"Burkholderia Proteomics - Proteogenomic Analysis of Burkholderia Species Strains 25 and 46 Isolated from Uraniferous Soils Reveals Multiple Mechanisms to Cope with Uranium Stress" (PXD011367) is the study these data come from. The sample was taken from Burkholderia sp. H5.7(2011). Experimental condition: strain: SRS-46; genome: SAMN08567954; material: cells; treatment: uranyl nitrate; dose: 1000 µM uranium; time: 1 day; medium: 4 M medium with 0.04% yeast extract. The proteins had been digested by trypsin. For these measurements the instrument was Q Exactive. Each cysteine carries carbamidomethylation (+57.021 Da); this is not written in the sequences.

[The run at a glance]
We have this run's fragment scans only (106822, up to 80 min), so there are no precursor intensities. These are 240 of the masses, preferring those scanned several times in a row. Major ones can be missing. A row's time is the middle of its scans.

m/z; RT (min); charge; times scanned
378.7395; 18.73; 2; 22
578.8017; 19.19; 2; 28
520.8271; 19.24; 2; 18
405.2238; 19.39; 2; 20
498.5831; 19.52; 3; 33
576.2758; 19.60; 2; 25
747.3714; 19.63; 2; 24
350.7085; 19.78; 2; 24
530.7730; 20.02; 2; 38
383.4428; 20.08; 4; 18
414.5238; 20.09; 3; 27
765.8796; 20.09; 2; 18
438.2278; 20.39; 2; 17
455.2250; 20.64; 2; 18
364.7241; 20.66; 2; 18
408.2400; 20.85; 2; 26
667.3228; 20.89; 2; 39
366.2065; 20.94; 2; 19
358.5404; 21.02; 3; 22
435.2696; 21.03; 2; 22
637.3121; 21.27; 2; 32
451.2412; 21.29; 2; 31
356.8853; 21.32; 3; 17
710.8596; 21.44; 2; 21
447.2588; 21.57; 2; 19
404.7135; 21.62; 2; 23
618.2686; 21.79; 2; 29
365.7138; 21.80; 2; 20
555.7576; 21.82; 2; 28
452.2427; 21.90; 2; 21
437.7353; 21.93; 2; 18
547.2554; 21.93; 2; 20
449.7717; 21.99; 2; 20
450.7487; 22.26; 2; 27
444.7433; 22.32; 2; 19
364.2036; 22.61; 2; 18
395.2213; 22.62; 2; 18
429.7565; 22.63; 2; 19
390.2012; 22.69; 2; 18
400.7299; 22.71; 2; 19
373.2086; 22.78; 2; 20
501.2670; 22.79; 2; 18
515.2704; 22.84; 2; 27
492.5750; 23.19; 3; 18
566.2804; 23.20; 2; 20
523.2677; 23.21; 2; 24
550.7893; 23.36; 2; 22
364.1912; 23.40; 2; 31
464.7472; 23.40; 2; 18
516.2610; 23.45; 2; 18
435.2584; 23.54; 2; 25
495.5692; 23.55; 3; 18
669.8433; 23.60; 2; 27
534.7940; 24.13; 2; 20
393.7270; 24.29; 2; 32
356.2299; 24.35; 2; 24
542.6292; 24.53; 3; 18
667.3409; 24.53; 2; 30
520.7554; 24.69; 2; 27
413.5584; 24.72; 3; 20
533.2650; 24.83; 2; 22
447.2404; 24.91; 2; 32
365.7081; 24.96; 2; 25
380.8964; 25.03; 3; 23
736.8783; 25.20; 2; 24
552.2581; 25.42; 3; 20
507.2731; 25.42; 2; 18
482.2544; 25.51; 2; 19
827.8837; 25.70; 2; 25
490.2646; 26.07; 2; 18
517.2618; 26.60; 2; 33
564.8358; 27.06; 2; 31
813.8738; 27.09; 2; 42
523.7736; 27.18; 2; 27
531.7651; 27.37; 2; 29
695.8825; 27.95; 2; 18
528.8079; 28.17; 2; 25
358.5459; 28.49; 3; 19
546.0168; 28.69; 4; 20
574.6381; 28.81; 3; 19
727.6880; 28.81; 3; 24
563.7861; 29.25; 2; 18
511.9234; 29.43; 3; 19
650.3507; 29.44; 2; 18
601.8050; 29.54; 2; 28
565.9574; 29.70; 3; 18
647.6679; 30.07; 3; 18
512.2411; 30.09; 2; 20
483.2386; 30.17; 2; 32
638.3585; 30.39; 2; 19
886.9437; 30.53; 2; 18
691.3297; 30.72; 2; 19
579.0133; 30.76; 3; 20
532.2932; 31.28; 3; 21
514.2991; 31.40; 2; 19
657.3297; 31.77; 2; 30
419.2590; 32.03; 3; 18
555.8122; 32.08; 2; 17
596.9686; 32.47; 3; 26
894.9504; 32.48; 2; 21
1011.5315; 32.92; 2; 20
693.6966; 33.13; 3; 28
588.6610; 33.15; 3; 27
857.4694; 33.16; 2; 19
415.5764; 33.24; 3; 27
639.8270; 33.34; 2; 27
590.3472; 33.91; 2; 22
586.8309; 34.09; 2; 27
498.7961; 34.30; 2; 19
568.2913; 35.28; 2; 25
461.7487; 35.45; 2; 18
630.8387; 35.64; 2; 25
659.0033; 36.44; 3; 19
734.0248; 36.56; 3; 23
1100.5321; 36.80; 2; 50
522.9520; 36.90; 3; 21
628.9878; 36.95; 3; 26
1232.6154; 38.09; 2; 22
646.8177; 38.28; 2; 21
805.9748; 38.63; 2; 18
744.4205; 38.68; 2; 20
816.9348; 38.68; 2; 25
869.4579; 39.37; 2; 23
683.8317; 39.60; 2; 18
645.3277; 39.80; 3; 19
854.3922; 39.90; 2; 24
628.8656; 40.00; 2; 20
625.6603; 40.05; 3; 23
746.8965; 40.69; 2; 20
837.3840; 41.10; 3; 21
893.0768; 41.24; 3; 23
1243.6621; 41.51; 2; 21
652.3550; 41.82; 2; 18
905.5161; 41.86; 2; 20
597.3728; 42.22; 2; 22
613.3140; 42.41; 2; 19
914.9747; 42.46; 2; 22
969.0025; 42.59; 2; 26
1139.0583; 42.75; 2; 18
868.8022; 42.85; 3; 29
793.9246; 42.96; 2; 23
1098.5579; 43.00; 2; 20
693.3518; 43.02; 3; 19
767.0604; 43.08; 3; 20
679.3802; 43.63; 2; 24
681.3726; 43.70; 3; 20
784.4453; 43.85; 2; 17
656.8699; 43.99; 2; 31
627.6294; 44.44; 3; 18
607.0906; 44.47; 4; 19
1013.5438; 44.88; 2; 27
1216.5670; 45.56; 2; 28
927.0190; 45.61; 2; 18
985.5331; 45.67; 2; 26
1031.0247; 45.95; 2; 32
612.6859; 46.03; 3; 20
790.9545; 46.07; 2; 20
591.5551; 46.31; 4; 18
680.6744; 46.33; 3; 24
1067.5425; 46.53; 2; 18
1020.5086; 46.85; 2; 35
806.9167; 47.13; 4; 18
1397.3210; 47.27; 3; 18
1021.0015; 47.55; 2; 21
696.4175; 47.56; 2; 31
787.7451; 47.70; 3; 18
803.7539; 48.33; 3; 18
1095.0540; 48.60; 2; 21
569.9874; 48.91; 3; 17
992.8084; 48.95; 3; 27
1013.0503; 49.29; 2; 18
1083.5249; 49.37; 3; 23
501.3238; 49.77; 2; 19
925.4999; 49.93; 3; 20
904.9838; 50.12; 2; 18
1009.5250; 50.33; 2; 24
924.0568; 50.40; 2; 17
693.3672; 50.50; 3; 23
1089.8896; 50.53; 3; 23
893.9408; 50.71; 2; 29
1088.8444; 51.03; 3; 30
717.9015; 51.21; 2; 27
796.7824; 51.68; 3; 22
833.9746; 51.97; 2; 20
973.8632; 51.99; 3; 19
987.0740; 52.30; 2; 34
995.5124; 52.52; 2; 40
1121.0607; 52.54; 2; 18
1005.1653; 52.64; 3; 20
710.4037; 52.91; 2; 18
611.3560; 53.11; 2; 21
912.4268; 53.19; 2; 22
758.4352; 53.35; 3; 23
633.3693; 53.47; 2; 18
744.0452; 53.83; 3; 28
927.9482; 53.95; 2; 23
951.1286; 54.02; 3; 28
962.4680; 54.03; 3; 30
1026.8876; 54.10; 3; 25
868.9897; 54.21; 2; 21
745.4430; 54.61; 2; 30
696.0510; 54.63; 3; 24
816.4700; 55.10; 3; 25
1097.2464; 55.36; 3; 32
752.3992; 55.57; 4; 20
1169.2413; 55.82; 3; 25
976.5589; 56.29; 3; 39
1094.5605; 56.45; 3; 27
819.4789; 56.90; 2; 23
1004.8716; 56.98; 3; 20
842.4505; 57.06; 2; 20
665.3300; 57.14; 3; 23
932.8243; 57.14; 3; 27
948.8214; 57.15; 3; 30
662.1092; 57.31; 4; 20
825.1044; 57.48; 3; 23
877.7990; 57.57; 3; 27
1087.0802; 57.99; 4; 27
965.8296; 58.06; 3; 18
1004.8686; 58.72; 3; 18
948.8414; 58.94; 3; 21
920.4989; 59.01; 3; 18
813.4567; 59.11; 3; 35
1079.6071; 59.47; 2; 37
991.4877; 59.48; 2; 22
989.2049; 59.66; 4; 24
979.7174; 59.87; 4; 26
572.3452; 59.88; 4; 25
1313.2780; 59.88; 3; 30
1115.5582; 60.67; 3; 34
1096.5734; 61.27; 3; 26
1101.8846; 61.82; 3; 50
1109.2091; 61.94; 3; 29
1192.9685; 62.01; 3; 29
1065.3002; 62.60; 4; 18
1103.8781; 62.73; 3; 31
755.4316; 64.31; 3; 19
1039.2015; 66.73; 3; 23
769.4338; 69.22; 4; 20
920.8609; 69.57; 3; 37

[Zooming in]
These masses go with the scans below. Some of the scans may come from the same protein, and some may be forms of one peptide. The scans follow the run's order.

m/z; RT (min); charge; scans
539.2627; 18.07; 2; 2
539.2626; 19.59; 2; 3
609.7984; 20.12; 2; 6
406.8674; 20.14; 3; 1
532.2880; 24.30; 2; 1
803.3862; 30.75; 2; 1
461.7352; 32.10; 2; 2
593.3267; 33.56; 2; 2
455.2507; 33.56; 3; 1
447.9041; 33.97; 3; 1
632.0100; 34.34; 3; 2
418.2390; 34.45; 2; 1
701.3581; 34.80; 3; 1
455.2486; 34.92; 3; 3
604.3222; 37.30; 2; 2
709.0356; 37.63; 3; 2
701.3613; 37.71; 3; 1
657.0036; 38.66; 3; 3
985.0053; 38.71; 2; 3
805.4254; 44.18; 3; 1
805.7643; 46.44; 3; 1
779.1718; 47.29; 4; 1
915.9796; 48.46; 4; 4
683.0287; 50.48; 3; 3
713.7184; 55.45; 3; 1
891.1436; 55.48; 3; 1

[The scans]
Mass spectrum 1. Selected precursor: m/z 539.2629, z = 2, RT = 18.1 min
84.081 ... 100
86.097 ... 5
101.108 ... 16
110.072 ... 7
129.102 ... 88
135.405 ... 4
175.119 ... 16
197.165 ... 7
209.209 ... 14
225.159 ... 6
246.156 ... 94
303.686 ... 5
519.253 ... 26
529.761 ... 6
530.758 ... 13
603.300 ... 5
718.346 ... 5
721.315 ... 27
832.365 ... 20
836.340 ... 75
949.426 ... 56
Rank 1: KLDSDASDAR (prob. 99%)
From: Protein translocase subunit SecD (secD, A0A1B4LD52, Burkholderia ubonensis)
What each peak is: 84.08 [Imm-K-NH3], 86.10 [Imm-L/I], 101.11 [a1+], 175.12 [y1+], 225.16 [b2-NH3+], 246.16 [y2+], 519.25 [y5+], 721.32 [y7+], 832.37 [b8+], 836.34 [y8+], 949.43 [y9+]

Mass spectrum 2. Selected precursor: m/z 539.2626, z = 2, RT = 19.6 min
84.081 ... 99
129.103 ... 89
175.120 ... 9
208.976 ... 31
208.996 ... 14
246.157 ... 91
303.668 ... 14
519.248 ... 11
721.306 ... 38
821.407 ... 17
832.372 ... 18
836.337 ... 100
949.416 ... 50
Same precursor as scan 1, but 2 min later. Recurring here: scan 1's b8+, y1+, y2+, y5+, y7+, y8+ and y9+.
Rank 1: KLDSDASDAR (prob. 99%)
From: Protein translocase subunit SecD (secD, A0A1B4LD52, Burkholderia ubonensis)
What each peak is: 84.08 [Imm-K-NH3], 175.12 [y1+], 246.16 [y2+], 519.25 [y5+], 721.31 [y7+], 832.37 [b8+], 836.34 [y8+], 949.42 [y9+]

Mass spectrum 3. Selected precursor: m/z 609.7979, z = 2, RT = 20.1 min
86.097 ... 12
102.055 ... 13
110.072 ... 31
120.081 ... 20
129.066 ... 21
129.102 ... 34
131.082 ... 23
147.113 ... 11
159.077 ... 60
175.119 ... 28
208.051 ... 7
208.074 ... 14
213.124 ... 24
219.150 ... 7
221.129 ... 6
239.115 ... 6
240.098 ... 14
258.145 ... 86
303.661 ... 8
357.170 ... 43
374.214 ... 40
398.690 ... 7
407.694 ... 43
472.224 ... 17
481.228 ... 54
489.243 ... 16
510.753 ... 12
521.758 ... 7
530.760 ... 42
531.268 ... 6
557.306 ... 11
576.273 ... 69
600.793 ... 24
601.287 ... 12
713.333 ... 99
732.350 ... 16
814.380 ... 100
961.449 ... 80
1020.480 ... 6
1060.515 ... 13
Rank 1: SAVFTHSDAQR (prob. 99%)
From: Peptide methionine sulfoxide reductase MsrA (msrA, A0A1B4LG32, Burkholderia ubonensis)
What each peak is: 110.07 [Imm-H], 120.08 [Imm-F], 131.08 [a2+], 159.08 [b2+], 175.12 [y1+], 239.12 [TH internal], 258.15 [b3+], 357.17 [y6++], 374.21 [y3+], 398.69 [y7-H2O++], 407.69 [y7++], 481.23 [y8++], 489.24 [y4+], 521.76 [y9-H2O++], 530.76 [y9++], 576.27 [y5+], 600.79 [precursor-H2O++], 601.29 [precursor-NH3++], 713.33 [y6+], 814.38 [y7+], 961.45 [y8+], 1060.52 [y9+]

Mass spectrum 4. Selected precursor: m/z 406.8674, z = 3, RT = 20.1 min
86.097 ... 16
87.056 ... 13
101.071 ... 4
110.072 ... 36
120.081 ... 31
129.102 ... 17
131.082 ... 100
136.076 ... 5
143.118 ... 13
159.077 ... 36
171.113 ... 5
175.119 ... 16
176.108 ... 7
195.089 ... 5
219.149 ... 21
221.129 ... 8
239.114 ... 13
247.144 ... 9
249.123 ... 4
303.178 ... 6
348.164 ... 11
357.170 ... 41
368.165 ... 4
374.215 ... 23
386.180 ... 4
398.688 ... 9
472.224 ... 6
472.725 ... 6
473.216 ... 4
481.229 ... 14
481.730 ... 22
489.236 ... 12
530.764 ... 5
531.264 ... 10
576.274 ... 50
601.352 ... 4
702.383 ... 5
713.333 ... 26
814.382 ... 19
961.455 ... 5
Same neutral mass as scan 3, at another charge and at about the same time. The peaks in common include scan 3's y3+, y5+, y6+, y6++, y7+, y8+, y8++ and y9++.
Rank 1: SAVFTHSDAQR (prob. 99%)
From: Peptide methionine sulfoxide reductase MsrA (msrA, A0A1B4LG32, Burkholderia ubonensis)
What each peak is: 101.07 [Imm-Q], 110.07 [Imm-H], 120.08 [Imm-F], 131.08 [a2+], 143.12 [AV-CO internal], 159.08 [b2+], 171.11 [AV internal], 175.12 [y1+], 219.15 [VF-CO internal], 221.13 [FT-CO internal], 239.11 [TH internal], 247.14 [VF internal], 249.12 [FT internal], 303.18 [y2+], 348.16 [y6-H2O++], 357.17 [y6++], 374.22 [y3+], 386.18 [FTH internal], 398.69 [y7-H2O++], 473.22 [FTHS internal], 481.23 [y8++], 530.76 [y9++], 576.27 [y5+], 713.33 [y6+], 814.38 [y7+], 961.46 [y8+]

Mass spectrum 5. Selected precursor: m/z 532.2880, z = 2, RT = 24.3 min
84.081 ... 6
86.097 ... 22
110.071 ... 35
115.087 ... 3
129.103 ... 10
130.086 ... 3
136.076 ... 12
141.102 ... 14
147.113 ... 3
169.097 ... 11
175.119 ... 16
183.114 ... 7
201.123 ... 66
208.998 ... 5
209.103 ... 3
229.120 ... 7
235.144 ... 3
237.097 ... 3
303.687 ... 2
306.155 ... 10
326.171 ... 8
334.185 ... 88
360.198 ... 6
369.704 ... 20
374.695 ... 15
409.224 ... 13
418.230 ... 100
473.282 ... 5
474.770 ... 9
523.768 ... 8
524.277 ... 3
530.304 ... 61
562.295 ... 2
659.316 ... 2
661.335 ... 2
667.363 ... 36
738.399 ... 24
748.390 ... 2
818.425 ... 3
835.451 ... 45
Rank 1: DLPAHGINAR (prob. 99%)
From: Alpha/beta hydrolase (WT26_34955, A0A1B4Q3Z7, Burkholderia cepacia)
What each peak is: 86.10 [Imm-L/I], 110.07 [Imm-H], 141.10 [PA-CO internal], 169.10 [PA internal], 175.12 [y1+], 201.12 [a2+], 209.10 [AH internal], 229.12 [b2+], 306.16 [PAH internal], 326.17 [b3+], 334.19 [y6++], 360.20 [y3+], 369.70 [y7++], 418.23 [y8++], 473.28 [y4+], 474.77 [y9++], 523.77 [precursor-NH3++], 530.30 [y5+], 667.36 [y6+], 738.40 [y7+], 835.45 [y8+]

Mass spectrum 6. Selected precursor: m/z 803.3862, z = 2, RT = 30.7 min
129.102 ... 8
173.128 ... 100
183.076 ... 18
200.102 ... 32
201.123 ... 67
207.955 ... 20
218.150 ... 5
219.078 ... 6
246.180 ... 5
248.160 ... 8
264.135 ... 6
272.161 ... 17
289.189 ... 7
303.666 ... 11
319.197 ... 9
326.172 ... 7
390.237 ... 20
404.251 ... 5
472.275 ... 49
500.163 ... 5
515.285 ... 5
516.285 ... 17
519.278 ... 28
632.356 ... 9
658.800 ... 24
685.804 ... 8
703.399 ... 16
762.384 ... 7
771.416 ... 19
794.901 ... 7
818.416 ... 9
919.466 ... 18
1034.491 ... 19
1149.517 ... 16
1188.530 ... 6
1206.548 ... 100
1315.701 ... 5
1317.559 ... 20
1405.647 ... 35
Rank 1: TVAQGDDTDAIEAATK (prob. 99%)
From: Chaperone protein HscA homolog (hscA, A0A1B4L9M9, Burkholderia ubonensis)
What each peak is: 129.10 [y1-H2O+], 173.13 [a2+], 200.10 [AQ internal], 201.12 [b2+], 248.16 [y2+], 272.16 [b3+], 319.20 [y3+], 390.24 [y4+], 519.28 [y5+], 632.36 [y6+], 658.80 [y13-H2O++], 703.40 [y7+], 818.42 [y8+], 919.47 [y9+], 1034.49 [y10+], 1149.52 [y11+], 1188.53 [y12-H2O+], 1206.55 [y12+], 1317.56 [y13-NH3+], 1405.65 [y14+]

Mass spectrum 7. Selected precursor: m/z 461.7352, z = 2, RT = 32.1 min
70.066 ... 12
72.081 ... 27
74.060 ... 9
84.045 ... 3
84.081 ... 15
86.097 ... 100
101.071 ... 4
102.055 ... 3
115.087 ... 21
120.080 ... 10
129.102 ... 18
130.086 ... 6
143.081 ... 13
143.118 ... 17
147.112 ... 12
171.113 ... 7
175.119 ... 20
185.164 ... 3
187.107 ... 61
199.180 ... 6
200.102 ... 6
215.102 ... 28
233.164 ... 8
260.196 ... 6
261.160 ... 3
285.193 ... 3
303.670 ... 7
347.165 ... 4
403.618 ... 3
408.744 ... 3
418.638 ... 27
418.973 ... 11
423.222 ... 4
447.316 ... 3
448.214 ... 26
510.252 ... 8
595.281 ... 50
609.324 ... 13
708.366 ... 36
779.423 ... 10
Rank 1: DVIFTGDR (prob. 99%)
From: Protein translocase subunit SecD (secD, A0A1B4LD52, Burkholderia ubonensis)
What each peak is: 72.08 [Imm-V], 74.06 [Imm-T], 86.10 [Imm-L/I], 120.08 [Imm-F], 175.12 [y1+], 187.11 [a2+], 215.10 [b2+], 233.16 [IF-CO internal], 261.16 [IF internal], 347.17 [y3+], 448.21 [y4+], 595.28 [y5+], 708.37 [y6+]

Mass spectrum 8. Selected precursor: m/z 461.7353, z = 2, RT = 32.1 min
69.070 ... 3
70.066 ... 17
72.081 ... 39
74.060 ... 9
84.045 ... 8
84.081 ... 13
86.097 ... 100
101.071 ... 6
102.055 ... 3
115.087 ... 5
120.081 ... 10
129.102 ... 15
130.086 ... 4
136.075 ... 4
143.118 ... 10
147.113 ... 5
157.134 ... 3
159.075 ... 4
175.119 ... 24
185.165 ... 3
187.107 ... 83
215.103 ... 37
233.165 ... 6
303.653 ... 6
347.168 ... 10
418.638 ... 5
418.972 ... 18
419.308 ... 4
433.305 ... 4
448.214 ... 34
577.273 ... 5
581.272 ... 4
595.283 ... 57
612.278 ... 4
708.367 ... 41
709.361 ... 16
Same precursor as scan 7 and at about the same time. The peaks in common include that scan's b2+, y1+, y3+, y4+, y5+ and y6+.
Rank 1: DVIFTGDR (prob. 99%)
From: Protein translocase subunit SecD (secD, A0A1B4LD52, Burkholderia ubonensis)
What each peak is: 72.08 [Imm-V], 74.06 [Imm-T], 86.10 [Imm-L/I], 120.08 [Imm-F], 159.08 [TG internal], 175.12 [y1+], 187.11 [a2+], 215.10 [b2+], 347.17 [y3+], 448.21 [y4+], 577.27 [y5-H2O+], 595.28 [y5+], 708.37 [y6+]

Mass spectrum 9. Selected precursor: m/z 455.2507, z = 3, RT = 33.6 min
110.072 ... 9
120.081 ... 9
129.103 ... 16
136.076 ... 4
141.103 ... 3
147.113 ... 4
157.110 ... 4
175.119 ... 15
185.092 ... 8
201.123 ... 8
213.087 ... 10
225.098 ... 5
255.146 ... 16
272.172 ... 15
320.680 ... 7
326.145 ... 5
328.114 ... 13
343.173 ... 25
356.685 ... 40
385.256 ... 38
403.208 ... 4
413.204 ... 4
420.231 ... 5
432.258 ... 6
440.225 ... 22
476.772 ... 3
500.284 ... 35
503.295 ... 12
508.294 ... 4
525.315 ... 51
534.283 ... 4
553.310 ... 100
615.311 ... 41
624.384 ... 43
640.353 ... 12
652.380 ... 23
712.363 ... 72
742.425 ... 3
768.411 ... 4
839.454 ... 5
Rank 1: RGEPLVPDDLPR (prob. 99%)
From: LysR family transcriptional regulator (WJ33_09910, A0A103QP44, Burkholderia ubonensis)
What each peak is: 157.11 [y1-H2O+], 175.12 [y1+], 185.09 [PD-CO internal], 213.09 [PD internal], 255.15 [y2-NH3+], 272.17 [y2+], 326.15 [b3-NH3+], 328.11 [PDD internal], 343.17 [b3+], 356.69 [y6++], 385.26 [y3+], 440.23 [b4+], 500.28 [y4+], 525.32 [a5+], 553.31 [b5+], 615.31 [y5+], 624.38 [a6+], 652.38 [b6+], 712.36 [y6+]

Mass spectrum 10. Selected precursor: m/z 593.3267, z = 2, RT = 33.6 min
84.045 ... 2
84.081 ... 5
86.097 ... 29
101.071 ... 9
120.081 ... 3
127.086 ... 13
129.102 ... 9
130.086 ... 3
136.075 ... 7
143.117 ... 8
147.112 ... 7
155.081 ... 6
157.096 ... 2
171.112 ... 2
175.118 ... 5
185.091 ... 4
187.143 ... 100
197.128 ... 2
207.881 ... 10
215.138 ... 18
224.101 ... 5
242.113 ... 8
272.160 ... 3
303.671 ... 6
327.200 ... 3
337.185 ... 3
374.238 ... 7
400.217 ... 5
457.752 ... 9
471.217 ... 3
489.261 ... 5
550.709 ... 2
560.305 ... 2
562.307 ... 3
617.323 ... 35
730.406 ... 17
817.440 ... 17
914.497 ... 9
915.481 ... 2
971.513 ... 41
Rank 1: TIGPSLGADNIK (prob. 99%)
From: Protein translocase subunit SecD (secD, A0A1B4LD52, Burkholderia ubonensis)
What each peak is: 84.08 [Imm-K-NH3], 86.10 [Imm-L/I], 127.09 [GP-CO internal], 129.10 [y1-H2O+], 130.09 [y1-NH3+], 143.12 [IG-CO internal], 147.11 [y1+], 155.08 [GP internal], 157.10 [PS-CO internal], 171.11 [IG internal], 185.09 [PS internal], 187.14 [a2+], 197.13 [b2-H2O+], 215.14 [b2+], 224.10 [GPS-H2O internal], 242.11 [GPS internal], 272.16 [b3+], 374.24 [y3+], 400.22 [y8-H2O++], 457.75 [y9++], 489.26 [y4+], 560.31 [y5+], 617.32 [y6+], 730.41 [y7+], 817.44 [y8+], 914.50 [y9+], 971.51 [y10+]

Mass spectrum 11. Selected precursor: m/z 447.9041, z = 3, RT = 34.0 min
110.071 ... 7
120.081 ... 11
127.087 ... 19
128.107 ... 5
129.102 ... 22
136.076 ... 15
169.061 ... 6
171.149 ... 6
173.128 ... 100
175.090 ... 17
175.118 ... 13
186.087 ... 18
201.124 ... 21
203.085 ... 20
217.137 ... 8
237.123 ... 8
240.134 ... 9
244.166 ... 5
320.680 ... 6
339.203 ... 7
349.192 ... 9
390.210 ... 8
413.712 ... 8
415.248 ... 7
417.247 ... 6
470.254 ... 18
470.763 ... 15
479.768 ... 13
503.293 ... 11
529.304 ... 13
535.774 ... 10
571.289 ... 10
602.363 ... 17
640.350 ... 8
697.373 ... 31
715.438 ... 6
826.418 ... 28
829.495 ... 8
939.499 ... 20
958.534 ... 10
Rank 1: SIAMLEGHLNTR (prob. 99%)
From: LysR family transcriptional regulator (WJ33_09910, A0A103QP44, Burkholderia ubonensis)
What each peak is: 110.07 [Imm-H], 173.13 [a2+], 175.09 [AM-CO internal], 175.12 [y1+], 201.12 [b2+], 203.09 [AM internal], 244.17 [a3+], 320.68 [y5++], 349.19 [y6++], 390.21 [y3+], 413.71 [y7++], 470.25 [y8++], 503.29 [y4+], 535.77 [y9++], 571.29 [y10++], 640.35 [y5+], 697.37 [y6+], 826.42 [y7+], 939.50 [y8+]
Probably co-isolated: ANVVENLGKLER (3+, m/z 447.92): 186.09 [b2+], 417.25 [y3+], 602.36 [y5+], 829.50 [y7+], 958.53 [y8+]

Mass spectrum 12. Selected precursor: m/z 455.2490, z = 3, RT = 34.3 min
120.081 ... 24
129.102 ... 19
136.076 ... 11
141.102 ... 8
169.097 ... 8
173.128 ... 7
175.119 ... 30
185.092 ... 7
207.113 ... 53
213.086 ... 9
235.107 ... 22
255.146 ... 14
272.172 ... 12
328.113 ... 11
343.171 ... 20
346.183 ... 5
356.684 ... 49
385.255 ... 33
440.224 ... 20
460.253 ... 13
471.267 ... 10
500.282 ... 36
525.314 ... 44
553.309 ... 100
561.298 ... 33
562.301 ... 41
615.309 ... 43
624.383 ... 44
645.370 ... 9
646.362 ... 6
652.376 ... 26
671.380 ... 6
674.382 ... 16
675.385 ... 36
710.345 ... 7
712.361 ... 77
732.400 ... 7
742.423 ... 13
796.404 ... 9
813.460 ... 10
The same precursor as scan 9. The peaks in common include scan 9's b6+, y1+, y2+, y3+, y4+, y5+, y6+ and y6++.
Rank 1: RGEPLVPDDLPR (prob. 99%)
From: LysR family transcriptional regulator (WJ33_09910, A0A103QP44, Burkholderia ubonensis)
What each peak is: 175.12 [y1+], 185.09 [PD-CO internal], 213.09 [PD internal], 255.15 [y2-NH3+], 272.17 [y2+], 328.11 [PDD internal], 343.17 [b3+], 356.68 [y6++], 385.26 [y3+], 440.22 [b4+], 500.28 [y4+], 525.31 [a5+], 553.31 [b5+], 615.31 [y5+], 624.38 [a6+], 652.38 [b6+], 712.36 [y6+], 732.40 [b7-NH3+]

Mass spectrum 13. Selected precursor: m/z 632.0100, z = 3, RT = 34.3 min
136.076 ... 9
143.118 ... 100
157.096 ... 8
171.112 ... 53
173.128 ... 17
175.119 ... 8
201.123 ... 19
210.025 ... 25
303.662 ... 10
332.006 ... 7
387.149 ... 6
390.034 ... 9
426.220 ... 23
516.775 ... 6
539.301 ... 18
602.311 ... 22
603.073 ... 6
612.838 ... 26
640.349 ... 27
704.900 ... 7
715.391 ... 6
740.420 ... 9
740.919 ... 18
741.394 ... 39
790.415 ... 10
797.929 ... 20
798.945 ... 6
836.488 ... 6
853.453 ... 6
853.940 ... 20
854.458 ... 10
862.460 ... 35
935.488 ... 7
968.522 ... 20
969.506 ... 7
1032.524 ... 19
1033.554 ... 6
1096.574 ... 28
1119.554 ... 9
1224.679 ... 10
Rank 1: AVEDAALKQNLTTLHNR (prob. 99%)
From: Protein translocase subunit SecD (secD, A0A1B4LD52, Burkholderia ubonensis)
What each peak is: 143.12 [a2+], 171.11 [b2+], 175.12 [y1+], 387.15 [EDAA internal], 426.22 [y3+], 539.30 [y4+], 612.84 [y10++], 640.35 [y5+], 704.90 [y12++], 740.42 [y13++], 741.39 [y6+], 797.93 [y14++], 853.45 [y15-H2O++], 853.94 [y15-NH3++], 862.46 [y15++], 968.52 [y8+], 1096.57 [y9+], 1224.68 [y10+]

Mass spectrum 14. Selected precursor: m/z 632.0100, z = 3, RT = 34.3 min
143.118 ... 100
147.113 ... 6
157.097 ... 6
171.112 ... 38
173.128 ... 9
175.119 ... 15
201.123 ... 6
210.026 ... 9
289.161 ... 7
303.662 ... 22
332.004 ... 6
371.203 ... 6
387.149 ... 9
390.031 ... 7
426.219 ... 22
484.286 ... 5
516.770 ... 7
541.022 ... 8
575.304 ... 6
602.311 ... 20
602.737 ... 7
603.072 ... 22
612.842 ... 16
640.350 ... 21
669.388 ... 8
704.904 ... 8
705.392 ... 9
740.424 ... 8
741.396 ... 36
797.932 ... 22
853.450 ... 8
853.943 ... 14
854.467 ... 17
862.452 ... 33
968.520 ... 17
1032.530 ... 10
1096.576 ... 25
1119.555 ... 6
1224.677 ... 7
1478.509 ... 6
Same precursor as scan 13 and at about the same time. Shared peaks include scan 13's y8+, y9+, y10+, y10++, y12++, y13++, y14++ and y15++.
Rank 1: AVEDAALKQNLTTLHNR (prob. 99%)
From: Protein translocase subunit SecD (secD, A0A1B4LD52, Burkholderia ubonensis)
What each peak is: 143.12 [a2+], 171.11 [b2+], 175.12 [y1+], 289.16 [y2+], 371.20 [y6++], 387.15 [EDAA internal], 426.22 [y3+], 484.29 [LKQN internal], 575.30 [y15+++], 612.84 [y10++], 640.35 [y5+], 669.39 [y11++], 704.90 [y12++], 740.42 [y13++], 741.40 [y6+], 797.93 [y14++], 853.45 [y15-H2O++], 853.94 [y15-NH3++], 862.45 [y15++], 968.52 [y8+], 1096.58 [y9+], 1224.68 [y10+]

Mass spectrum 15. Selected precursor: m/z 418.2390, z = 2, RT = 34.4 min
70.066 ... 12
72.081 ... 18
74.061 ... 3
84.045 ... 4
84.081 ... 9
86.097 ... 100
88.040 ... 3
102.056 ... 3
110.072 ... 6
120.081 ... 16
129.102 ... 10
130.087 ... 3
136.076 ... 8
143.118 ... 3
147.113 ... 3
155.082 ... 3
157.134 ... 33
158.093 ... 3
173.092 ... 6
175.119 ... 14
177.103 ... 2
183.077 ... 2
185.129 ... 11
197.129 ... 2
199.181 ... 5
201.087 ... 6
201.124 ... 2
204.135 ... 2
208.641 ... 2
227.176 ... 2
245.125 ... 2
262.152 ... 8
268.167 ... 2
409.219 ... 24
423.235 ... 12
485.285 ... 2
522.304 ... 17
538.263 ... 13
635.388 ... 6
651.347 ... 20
Rank 1: no confident match

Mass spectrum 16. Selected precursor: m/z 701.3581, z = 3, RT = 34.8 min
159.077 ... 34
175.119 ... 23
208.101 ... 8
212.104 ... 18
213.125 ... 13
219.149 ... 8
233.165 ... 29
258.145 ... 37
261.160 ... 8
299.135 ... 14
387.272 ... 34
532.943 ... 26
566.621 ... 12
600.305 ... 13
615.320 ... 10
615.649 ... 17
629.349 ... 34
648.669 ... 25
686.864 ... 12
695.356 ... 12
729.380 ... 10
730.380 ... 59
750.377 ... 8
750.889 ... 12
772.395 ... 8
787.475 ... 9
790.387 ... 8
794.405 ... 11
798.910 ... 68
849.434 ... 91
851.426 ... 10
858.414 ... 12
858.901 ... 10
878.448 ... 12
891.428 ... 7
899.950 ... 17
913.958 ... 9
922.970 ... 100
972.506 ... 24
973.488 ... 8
Compared with scan 3, this peptide measures about 883.47 Da heavier. The peaks in common include that scan's b2+, b3+ and y1+. Moved by the same mass, divided by the ion's charge: scan 3's y6++ to 798.91 (y14++ here), y7++ to 849.43 (y15++ here), y8++ to 922.97 (y16++ here), y9++ to 972.51 (y17++ here).
Rank 1: SAVFTHSDAQRDTALDVIR (prob. 99%)
From: Peptide methionine sulfoxide reductase MsrA (msrA, A0A1B4LG32, Burkholderia ubonensis)
What each peak is: 159.08 [b2+], 175.12 [y1+], 258.15 [b3+], 387.27 [y3+], 615.65 [y16+++], 629.35 [y11++], 648.67 [y17+++], 686.86 [y12++], 695.36 [precursor-H2O+++], 730.38 [y13++], 787.48 [y7+], 798.91 [y14++], 849.43 [y15++], 913.96 [y16-H2O++], 922.97 [y16++], 972.51 [y17++]

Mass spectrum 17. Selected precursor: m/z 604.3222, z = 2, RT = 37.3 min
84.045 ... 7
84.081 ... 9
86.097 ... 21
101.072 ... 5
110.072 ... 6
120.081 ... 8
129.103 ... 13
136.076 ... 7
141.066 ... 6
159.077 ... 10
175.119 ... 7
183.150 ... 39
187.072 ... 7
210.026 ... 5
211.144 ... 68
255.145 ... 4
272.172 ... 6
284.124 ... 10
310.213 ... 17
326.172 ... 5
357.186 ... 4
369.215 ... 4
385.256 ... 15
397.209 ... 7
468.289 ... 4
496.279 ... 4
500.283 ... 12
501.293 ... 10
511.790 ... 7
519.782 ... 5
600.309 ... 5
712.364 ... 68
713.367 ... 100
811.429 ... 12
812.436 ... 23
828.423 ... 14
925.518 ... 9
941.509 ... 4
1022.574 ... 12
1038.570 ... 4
Compared with scan 12, the neutral mass is about 156.10 Da lighter. The peaks in common include that scan's y1+, y2+, y3+, y4+ and y6+. Shifted by that mass: that scan's b3+ to 187.07 (b2+ here), b4+ to 284.12 (b3+ here), b5+ to 397.21 (b4+ here), b6+ to 496.28 (b5+ here).
Rank 1: GEPLVPDDLPR (prob. 99%)
From: LysR family transcriptional regulator (WJ33_09910, A0A103QP44, Burkholderia ubonensis)
What each peak is: 84.05 [Imm-E-H2O], 86.10 [Imm-L/I], 159.08 [a2+], 175.12 [y1+], 187.07 [b2+], 255.15 [y2-NH3+], 272.17 [y2+], 284.12 [b3+], 310.21 [PLV internal], 326.17 [DLP internal], 369.22 [a4+], 385.26 [y3+], 397.21 [b4+], 496.28 [b5+], 500.28 [y4+], 712.36 [y6+], 811.43 [y7+]

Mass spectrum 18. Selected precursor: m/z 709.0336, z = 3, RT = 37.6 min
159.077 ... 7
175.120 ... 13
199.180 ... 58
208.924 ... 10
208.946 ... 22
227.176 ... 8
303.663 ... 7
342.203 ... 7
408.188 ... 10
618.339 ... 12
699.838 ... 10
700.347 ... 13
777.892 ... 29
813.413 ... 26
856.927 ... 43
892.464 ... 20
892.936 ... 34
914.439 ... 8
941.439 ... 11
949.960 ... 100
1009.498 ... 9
Rank 1: IIDASAGFDEHQRPSVNIR (prob. 90%)
From: Protein translocase subunit SecD (secD, A0A1B4LD52, Burkholderia ubonensis)
What each peak is: 159.08 [AS internal], 175.12 [y1+], 199.18 [a2+], 227.18 [b2+], 342.20 [b3+], 618.34 [y10++], 777.89 [y13++], 813.41 [y14++], 856.93 [y15++], 941.44 [y17-NH3++], 949.96 [y17++]

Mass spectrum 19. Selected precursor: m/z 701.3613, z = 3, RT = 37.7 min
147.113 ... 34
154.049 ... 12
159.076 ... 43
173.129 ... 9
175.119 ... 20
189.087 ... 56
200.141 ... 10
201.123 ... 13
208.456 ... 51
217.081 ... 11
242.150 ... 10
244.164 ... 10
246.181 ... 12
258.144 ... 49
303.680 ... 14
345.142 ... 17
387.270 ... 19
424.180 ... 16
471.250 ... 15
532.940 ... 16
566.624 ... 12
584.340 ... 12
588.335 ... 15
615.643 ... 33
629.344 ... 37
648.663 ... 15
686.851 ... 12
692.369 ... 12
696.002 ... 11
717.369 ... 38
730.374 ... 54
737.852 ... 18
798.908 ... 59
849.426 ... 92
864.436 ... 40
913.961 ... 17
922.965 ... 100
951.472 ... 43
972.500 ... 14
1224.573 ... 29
Same precursor as scan 16, but 3 min later. Recurring here: that scan's y12++, y13++, y14++, y15++, y16++, y16+++, y17++ and y17+++.
Rank 1: SAVFTHSDAQRDTALDVIR (prob. 99%)
From: Peptide methionine sulfoxide reductase MsrA (msrA, A0A1B4LG32, Burkholderia ubonensis)
What each peak is: 159.08 [b2+], 175.12 [y1+], 189.09 [DT-CO internal], 217.08 [DT internal], 258.14 [b3+], 387.27 [y3+], 615.64 [y16+++], 629.34 [y11++], 648.66 [y17+++], 686.85 [y12++], 730.37 [y13++], 798.91 [y14++], 849.43 [y15++], 913.96 [y16-H2O++], 922.97 [y16++], 972.50 [y17++]

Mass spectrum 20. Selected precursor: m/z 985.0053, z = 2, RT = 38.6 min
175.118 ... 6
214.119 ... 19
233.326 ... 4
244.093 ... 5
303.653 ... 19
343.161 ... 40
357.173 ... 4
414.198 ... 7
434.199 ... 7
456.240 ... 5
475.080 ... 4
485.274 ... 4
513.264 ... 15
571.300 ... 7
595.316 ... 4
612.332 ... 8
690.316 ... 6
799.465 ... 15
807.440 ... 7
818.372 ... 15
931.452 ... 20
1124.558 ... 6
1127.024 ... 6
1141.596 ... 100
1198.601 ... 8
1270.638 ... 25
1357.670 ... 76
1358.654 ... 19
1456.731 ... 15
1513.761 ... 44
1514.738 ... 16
Rank 1: VNELGVSEPILQQQGSDR (prob. 99%)
From: Protein translocase subunit SecD (secD, A0A1B4LD52, Burkholderia ubonensis)
What each peak is: 175.12 [y1+], 214.12 [b2+], 244.09 [NE internal], 343.16 [b3+], 357.17 [NEL internal], 414.20 [NELG internal], 434.20 [y4+], 456.24 [b4+], 485.27 [a5+], 513.26 [b5+], 571.30 [y10++], 612.33 [b6+], 690.32 [y6+], 818.37 [y7+], 931.45 [y8+], 1124.56 [y10-NH3+], 1141.60 [y10+], 1270.64 [y11+], 1357.67 [y12+], 1456.73 [y13+], 1513.76 [y14+]

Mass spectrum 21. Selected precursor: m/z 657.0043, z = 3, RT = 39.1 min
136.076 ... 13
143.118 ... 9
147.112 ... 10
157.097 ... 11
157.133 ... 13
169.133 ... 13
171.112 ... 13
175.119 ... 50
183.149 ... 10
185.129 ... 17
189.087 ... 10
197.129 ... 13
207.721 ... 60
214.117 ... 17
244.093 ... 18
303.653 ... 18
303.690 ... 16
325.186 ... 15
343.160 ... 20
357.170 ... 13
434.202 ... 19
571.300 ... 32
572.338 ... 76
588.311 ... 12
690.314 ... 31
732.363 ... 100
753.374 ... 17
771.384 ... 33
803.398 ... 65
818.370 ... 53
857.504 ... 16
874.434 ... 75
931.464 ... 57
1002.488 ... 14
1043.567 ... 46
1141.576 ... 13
Same neutral mass as scan 20, in a different charge state and at about the same time. Recurring here: scan 20's b3+, y1+, y4+, y6+, y7+, y8+, y10+ and y10++.
Rank 1: VNELGVSEPILQQQGSDR (prob. 90%)
From: Protein translocase subunit SecD (secD, A0A1B4LD52, Burkholderia ubonensis)
What each peak is: 175.12 [y1+], 214.12 [b2+], 343.16 [b3+], 434.20 [y4+], 571.30 [y10++], 690.31 [y6+], 818.37 [y7+], 931.46 [y8+], 1141.58 [y10+]

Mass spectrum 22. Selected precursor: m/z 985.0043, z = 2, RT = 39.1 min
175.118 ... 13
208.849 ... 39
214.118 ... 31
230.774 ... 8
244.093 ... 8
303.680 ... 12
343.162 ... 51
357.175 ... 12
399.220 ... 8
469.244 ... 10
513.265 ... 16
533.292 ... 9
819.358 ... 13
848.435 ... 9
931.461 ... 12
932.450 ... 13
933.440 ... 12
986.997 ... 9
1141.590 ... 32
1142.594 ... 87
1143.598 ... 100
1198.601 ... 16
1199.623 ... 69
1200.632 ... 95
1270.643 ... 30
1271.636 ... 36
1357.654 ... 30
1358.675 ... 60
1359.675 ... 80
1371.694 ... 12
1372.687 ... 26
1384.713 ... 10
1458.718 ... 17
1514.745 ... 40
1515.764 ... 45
The same precursor as scan 20. Recurring here: scan 20's b2+, b3+, b5+, y1+, y8+, y10+, y11+ and y12+.
Rank 1: VNELGVSEPILQQQGSDR (prob. 90%)
From: Protein translocase subunit SecD (secD, A0A1B4LD52, Burkholderia ubonensis)
What each peak is: 175.12 [y1+], 214.12 [b2+], 343.16 [b3+], 357.18 [NEL internal], 399.22 [ELGV internal], 513.27 [b5+], 931.46 [y8+], 1141.59 [y10+], 1270.64 [y11+], 1271.64 [y11+ M+1], 1357.65 [y12+]

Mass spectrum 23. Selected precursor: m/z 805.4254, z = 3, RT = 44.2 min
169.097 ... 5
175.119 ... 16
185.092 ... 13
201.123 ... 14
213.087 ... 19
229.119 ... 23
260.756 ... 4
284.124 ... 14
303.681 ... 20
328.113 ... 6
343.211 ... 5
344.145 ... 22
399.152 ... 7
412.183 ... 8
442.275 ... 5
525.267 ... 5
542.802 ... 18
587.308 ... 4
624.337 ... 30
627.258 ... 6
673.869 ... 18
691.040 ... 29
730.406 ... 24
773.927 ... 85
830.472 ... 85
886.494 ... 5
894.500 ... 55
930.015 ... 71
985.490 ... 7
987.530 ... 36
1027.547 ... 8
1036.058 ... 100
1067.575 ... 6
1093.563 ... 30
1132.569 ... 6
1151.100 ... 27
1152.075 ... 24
Rank 1: IDDPDAQLSLVYPNRQFVPAR (prob. 99%)
From: LysR family transcriptional regulator (WJ33_09910, A0A103QP44, Burkholderia ubonensis)
What each peak is: 169.10 [PA internal], 175.12 [y1+], 185.09 [DP-CO internal], 201.12 [a2+], 213.09 [DP internal], 229.12 [b2+], 284.12 [PDA internal], 328.11 [DDP internal], 343.21 [y3+], 344.15 [b3+], 399.15 [DPDA internal], 412.18 [PDAQ internal], 442.28 [y4+], 525.27 [PDAQL internal], 542.80 [y9++], 624.34 [y10++], 627.26 [b6+], 673.87 [y11++], 691.04 [y18+++], 730.41 [y12++], 773.93 [y13++], 830.47 [y14++], 894.50 [y15++], 930.02 [y16++], 987.53 [y8+], 1027.55 [y18-NH3++], 1036.06 [y18++], 1067.58 [y9-NH3+], 1093.56 [y19++], 1151.10 [y20++]

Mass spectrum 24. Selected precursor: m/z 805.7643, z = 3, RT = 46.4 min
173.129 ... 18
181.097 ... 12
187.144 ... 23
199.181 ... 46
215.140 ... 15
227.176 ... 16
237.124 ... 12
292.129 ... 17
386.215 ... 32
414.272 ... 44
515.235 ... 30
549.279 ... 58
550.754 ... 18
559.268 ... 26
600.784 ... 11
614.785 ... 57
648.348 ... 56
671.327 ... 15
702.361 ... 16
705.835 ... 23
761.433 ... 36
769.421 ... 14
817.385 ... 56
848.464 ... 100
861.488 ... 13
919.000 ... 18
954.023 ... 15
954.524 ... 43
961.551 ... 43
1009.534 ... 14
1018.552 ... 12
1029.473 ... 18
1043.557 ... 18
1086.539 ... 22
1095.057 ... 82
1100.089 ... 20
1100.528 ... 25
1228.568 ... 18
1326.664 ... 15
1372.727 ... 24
Rank 1: LLPGYRIDDPDAQLSLVYPNR (prob. 90%)
From: LysR family transcriptional regulator (WJ33_09910, A0A103QP44, Burkholderia ubonensis)
What each peak is: 199.18 [a2+], 227.18 [b2+], 386.22 [y3+], 549.28 [y4+], 648.35 [y5+], 702.36 [PGYRID internal], 761.43 [y6+], 848.46 [y7+], 961.55 [y8+], 1043.56 [b9+], 1086.54 [y19-NH3++], 1095.06 [y19++], 1326.66 [b12+], 1372.73 [y12+]

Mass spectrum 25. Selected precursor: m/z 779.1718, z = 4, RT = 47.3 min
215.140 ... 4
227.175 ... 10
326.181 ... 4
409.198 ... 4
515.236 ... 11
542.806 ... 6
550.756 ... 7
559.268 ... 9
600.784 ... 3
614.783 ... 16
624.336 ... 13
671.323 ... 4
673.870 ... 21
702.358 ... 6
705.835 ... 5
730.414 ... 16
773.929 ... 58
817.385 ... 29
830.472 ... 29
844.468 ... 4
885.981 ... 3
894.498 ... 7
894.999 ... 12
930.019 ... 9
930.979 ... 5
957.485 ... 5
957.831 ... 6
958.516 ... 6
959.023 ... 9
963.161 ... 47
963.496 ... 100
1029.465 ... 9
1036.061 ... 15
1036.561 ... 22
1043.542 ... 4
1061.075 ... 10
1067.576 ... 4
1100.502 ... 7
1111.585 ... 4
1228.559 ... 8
Compared with scan 23, this peptide measures about 699.40 Da heavier. Shared peaks include that scan's y10++, y11++, y12++, y13++, y14++, y15++, y16++ and y18++.
Rank 1: LLPGYRIDDPDAQLSLVYPNRQFVPAR (prob. 90%)
From: LysR family transcriptional regulator (WJ33_09910, A0A103QP44, Burkholderia ubonensis)
What each peak is: 227.18 [b2+], 326.18 [y3-NH3+], 542.81 [y9++], 624.34 [y10++], 673.87 [y11++], 702.36 [PGYRID internal], 730.41 [y12++], 773.93 [y13++], 830.47 [y14++], 885.98 [y15-NH3++], 894.50 [y15++], 895.00 [y15++ M+1], 930.02 [y16++], 963.16 [y25+++], 963.50 [y25+++ M+1], 1036.06 [y18++], 1036.56 [y18++ M+1], 1067.58 [y9-NH3+]

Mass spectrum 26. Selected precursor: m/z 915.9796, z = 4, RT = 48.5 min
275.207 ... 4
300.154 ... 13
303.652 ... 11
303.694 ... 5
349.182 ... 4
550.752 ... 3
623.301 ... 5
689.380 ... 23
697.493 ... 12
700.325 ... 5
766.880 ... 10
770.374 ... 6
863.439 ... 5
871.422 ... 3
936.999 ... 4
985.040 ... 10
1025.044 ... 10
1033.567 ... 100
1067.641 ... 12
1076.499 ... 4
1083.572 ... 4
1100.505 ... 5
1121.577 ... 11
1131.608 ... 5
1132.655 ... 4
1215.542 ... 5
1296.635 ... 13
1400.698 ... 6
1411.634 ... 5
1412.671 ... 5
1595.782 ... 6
Rank 1: LADPINTHPNPNDPVPPGEELFTQGNQAPVLLKK (prob. 60%)
From: Protein translocase subunit SecD (secD, A0A1B4LD52, Burkholderia ubonensis), if the peptide is right
What each peak is: 275.21 [y2+], 300.15 [b3+], 623.30 [PPGEEL internal], 689.38 [y19+++], 697.49 [y6+], 700.33 [b13++], 985.04 [y18++], 1025.04 [y19-NH3++], 1033.57 [y19++], 1067.64 [y10+], 1131.61 [y21++], 1595.78 [b15+]

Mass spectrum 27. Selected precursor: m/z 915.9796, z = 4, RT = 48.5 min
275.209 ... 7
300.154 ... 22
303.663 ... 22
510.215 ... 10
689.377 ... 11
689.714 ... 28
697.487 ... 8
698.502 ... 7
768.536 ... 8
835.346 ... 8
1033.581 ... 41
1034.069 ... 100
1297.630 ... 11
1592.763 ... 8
Rank 1: LADPINTHPNPNDPVPPGEELFTQGNQAPVLLKK (prob. 60%)
From: Protein translocase subunit SecD (secD, A0A1B4LD52, Burkholderia ubonensis), if the peptide is right
What each peak is: 275.21 [y2+], 300.15 [b3+], 689.38 [y19+++], 697.49 [y6+], 768.54 [y7+], 1033.58 [y19++], 1297.63 [b24++]

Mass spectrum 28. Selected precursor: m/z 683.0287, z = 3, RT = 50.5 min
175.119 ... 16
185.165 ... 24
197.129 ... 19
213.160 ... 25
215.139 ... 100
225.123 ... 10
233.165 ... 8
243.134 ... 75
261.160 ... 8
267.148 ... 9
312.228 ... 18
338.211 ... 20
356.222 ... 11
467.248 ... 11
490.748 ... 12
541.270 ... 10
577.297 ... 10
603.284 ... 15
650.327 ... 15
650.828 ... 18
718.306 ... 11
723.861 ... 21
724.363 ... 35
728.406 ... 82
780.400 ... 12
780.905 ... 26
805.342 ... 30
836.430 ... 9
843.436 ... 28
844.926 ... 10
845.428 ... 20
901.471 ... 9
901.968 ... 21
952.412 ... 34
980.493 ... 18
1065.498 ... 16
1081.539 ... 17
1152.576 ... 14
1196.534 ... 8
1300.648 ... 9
Rank 1: EILEIFFATHDPTQLNR isolated at M+3 (prob. 99%)
From: Peptide methionine sulfoxide reductase MsrA (msrA, A0A1B4LG32, Burkholderia ubonensis)
What each peak is: 175.12 [y1+], 215.14 [a2+], 225.12 [b2-H2O+], 233.17 [IF-CO internal], 243.13 [b2+], 261.16 [IF internal], 338.21 [b3-H2O+], 356.22 [b3+], 467.25 [b4-H2O+], 490.75 [y8++], 541.27 [y9++], 650.33 [y11++], 650.83 [y11++ M+1], 723.86 [y12++], 724.36 [y12++ M+1], 728.41 [y6+], 780.40 [y13++], 780.91 [y13++ M+1], 843.44 [y7+], 844.93 [y14++], 845.43 [y14++ M+1], 901.47 [y15++], 901.97 [y15++ M+1], 980.49 [y8+], 1081.54 [y9+], 1152.58 [y10+]

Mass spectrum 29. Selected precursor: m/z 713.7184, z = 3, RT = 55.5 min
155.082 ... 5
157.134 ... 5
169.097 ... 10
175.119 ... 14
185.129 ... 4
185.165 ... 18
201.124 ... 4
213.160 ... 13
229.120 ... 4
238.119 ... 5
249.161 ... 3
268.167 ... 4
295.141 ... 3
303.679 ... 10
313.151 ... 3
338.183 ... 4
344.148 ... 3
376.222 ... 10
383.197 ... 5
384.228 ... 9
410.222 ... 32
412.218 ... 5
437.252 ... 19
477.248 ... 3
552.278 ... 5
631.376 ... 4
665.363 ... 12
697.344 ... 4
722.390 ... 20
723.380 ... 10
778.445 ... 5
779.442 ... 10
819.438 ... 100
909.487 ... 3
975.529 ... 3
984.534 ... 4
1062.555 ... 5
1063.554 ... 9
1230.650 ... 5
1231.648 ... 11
Rank 1: IVYLAAFMPASGVPGLDYVR (prob. 90%); LVYLAAFMPASGVPGLDYVR (prob. 10%)
From: Alpha/beta hydrolase (WT26_34955, A0A1B4Q3Z7, Burkholderia cepacia)
What each peak is, assuming the first: 155.08 [PG internal], 157.13 [LA-CO internal], 169.10 [PA internal], 175.12 [y1+], 185.13 [LA internal], 185.17 [a2+], 201.12 [LD-CO internal], 213.16 [b2+], 229.12 [LD internal], 268.17 [PGL internal], 313.15 [PASG internal], 376.22 [b3+], 410.22 [y7++], 412.22 [PASGV internal], 437.25 [y3+], 552.28 [y4+], 631.38 [b6+], 665.36 [y5+], 722.39 [y6+], 778.45 [b7+], 819.44 [y7+], 909.49 [b8+], 975.53 [y9+], 1062.56 [y10+], 1230.65 [y12+]

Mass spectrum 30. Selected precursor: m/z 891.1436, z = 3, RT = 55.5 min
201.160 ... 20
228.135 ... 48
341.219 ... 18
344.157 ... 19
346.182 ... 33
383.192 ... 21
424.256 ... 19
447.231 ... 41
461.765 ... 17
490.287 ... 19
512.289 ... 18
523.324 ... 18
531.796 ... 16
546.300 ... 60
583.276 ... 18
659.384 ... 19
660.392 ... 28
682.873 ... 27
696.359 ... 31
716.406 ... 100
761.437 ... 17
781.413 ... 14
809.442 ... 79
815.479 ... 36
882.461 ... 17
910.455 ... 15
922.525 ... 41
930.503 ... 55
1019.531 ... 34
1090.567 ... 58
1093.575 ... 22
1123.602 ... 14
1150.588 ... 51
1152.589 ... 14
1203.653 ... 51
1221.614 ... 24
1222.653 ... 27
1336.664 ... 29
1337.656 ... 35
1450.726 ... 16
Rank 1: VQLTVAEGPLDVLDAGYDVGIVTGNR (prob. 99%)
From: LysR family transcriptional regulator (WJ33_09910, A0A103QP44, Burkholderia ubonensis)
What each peak is: 228.14 [b2+], 341.22 [b3+], 346.18 [y3+], 383.19 [GPLD internal], 424.26 [b4-H2O+], 447.23 [y4+], 523.32 [b5-H2O+], 546.30 [y5+], 659.38 [y6+], 716.41 [y7+], 781.41 [b8-NH3+], 815.48 [y8+], 930.50 [y9+], 1123.60 [b11+], 1150.59 [y11+], 1221.61 [y12+]

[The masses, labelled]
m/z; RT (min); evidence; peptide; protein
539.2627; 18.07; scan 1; KLDSDASDAR; secD
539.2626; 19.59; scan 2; KLDSDASDAR; secD
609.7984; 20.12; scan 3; SAVFTHSDAQR; msrA
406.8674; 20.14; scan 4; SAVFTHSDAQR; msrA
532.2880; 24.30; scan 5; DLPAHGINAR; Alpha/beta hydrolase (A0A1B4Q3Z7)
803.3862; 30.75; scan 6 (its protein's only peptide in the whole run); TVAQGDDTDAIEAATK; hscA (rests on one peptide)
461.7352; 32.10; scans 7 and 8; DVIFTGDR; secD
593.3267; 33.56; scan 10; TIGPSLGADNIK; secD
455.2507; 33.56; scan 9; RGEPLVPDDLPR; LysR family transcriptional regulator (A0A103QP44)
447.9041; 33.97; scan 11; SIAMLEGHLNTR; LysR family transcriptional regulator (A0A103QP44)
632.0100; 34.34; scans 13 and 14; AVEDAALKQNLTTLHNR; secD
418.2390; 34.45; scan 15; unknown; -
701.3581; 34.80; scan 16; SAVFTHSDAQRDTALDVIR; msrA
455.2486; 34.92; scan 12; RGEPLVPDDLPR; LysR family transcriptional regulator (A0A103QP44)
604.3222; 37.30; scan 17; GEPLVPDDLPR; LysR family transcriptional regulator (A0A103QP44)
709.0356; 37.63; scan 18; IIDASAGFDEHQRPSVNIR; secD
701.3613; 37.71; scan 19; SAVFTHSDAQRDTALDVIR; msrA
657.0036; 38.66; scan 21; VNELGVSEPILQQQGSDR; secD
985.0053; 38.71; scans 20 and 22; VNELGVSEPILQQQGSDR; secD
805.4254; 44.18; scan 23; IDDPDAQLSLVYPNRQFVPAR; LysR family transcriptional regulator (A0A103QP44)
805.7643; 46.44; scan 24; LLPGYRIDDPDAQLSLVYPNR; LysR family transcriptional regulator (A0A103QP44)
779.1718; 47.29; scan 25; LLPGYRIDDPDAQLSLVYPNRQFVPAR; LysR family transcriptional regulator (A0A103QP44)
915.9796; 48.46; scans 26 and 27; LADPINTHPNPNDPVPPGEELFTQGNQAPVLLKK (uncertain); secD, if the peptide is right
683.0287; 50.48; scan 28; EILEIFFATHDPTQLNR isolated at M+3; msrA
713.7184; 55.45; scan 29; IVYLAAFMPASGVPGLDYVR; Alpha/beta hydrolase (A0A1B4Q3Z7)
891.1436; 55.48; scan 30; VQLTVAEGPLDVLDAGYDVGIVTGNR; LysR family transcriptional regulator (A0A103QP44)

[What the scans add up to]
- Scans 1, 2, 7, 8, 10, 13, 14, 18, 20, 21 and 22: 6 peptides of Protein translocase subunit SecD (secD, A0A1B4LD52, Burkholderia ubonensis). These scans cover residues 155-164, 232-266, 328-354 and 435-446 of its 675 residues. Scans 26 and 27 may belong here too.
- Scans 3, 4, 16, 19 and 28: 3 peptides of Peptide methionine sulfoxide reductase MsrA (msrA, A0A1B4LG32, Burkholderia ubonensis). These scans cover residues 73-89 and 100-118 of its 186 residues.
- Scans 5 and 29: 2 peptides of Alpha/beta hydrolase (WT26_34955, A0A1B4Q3Z7, Burkholderia cepacia). These scans cover residues 51-60 and 135-154 of its 298 residues.
- Scans 9, 11, 12, 17, 23, 24, 25 and 30: 7 peptides of LysR family transcriptional regulator (WJ33_09910, A0A103QP44, Burkholderia ubonensis). These scans cover residues 36-47, 123-148, 177-188 and 259-285 of its 327 residues.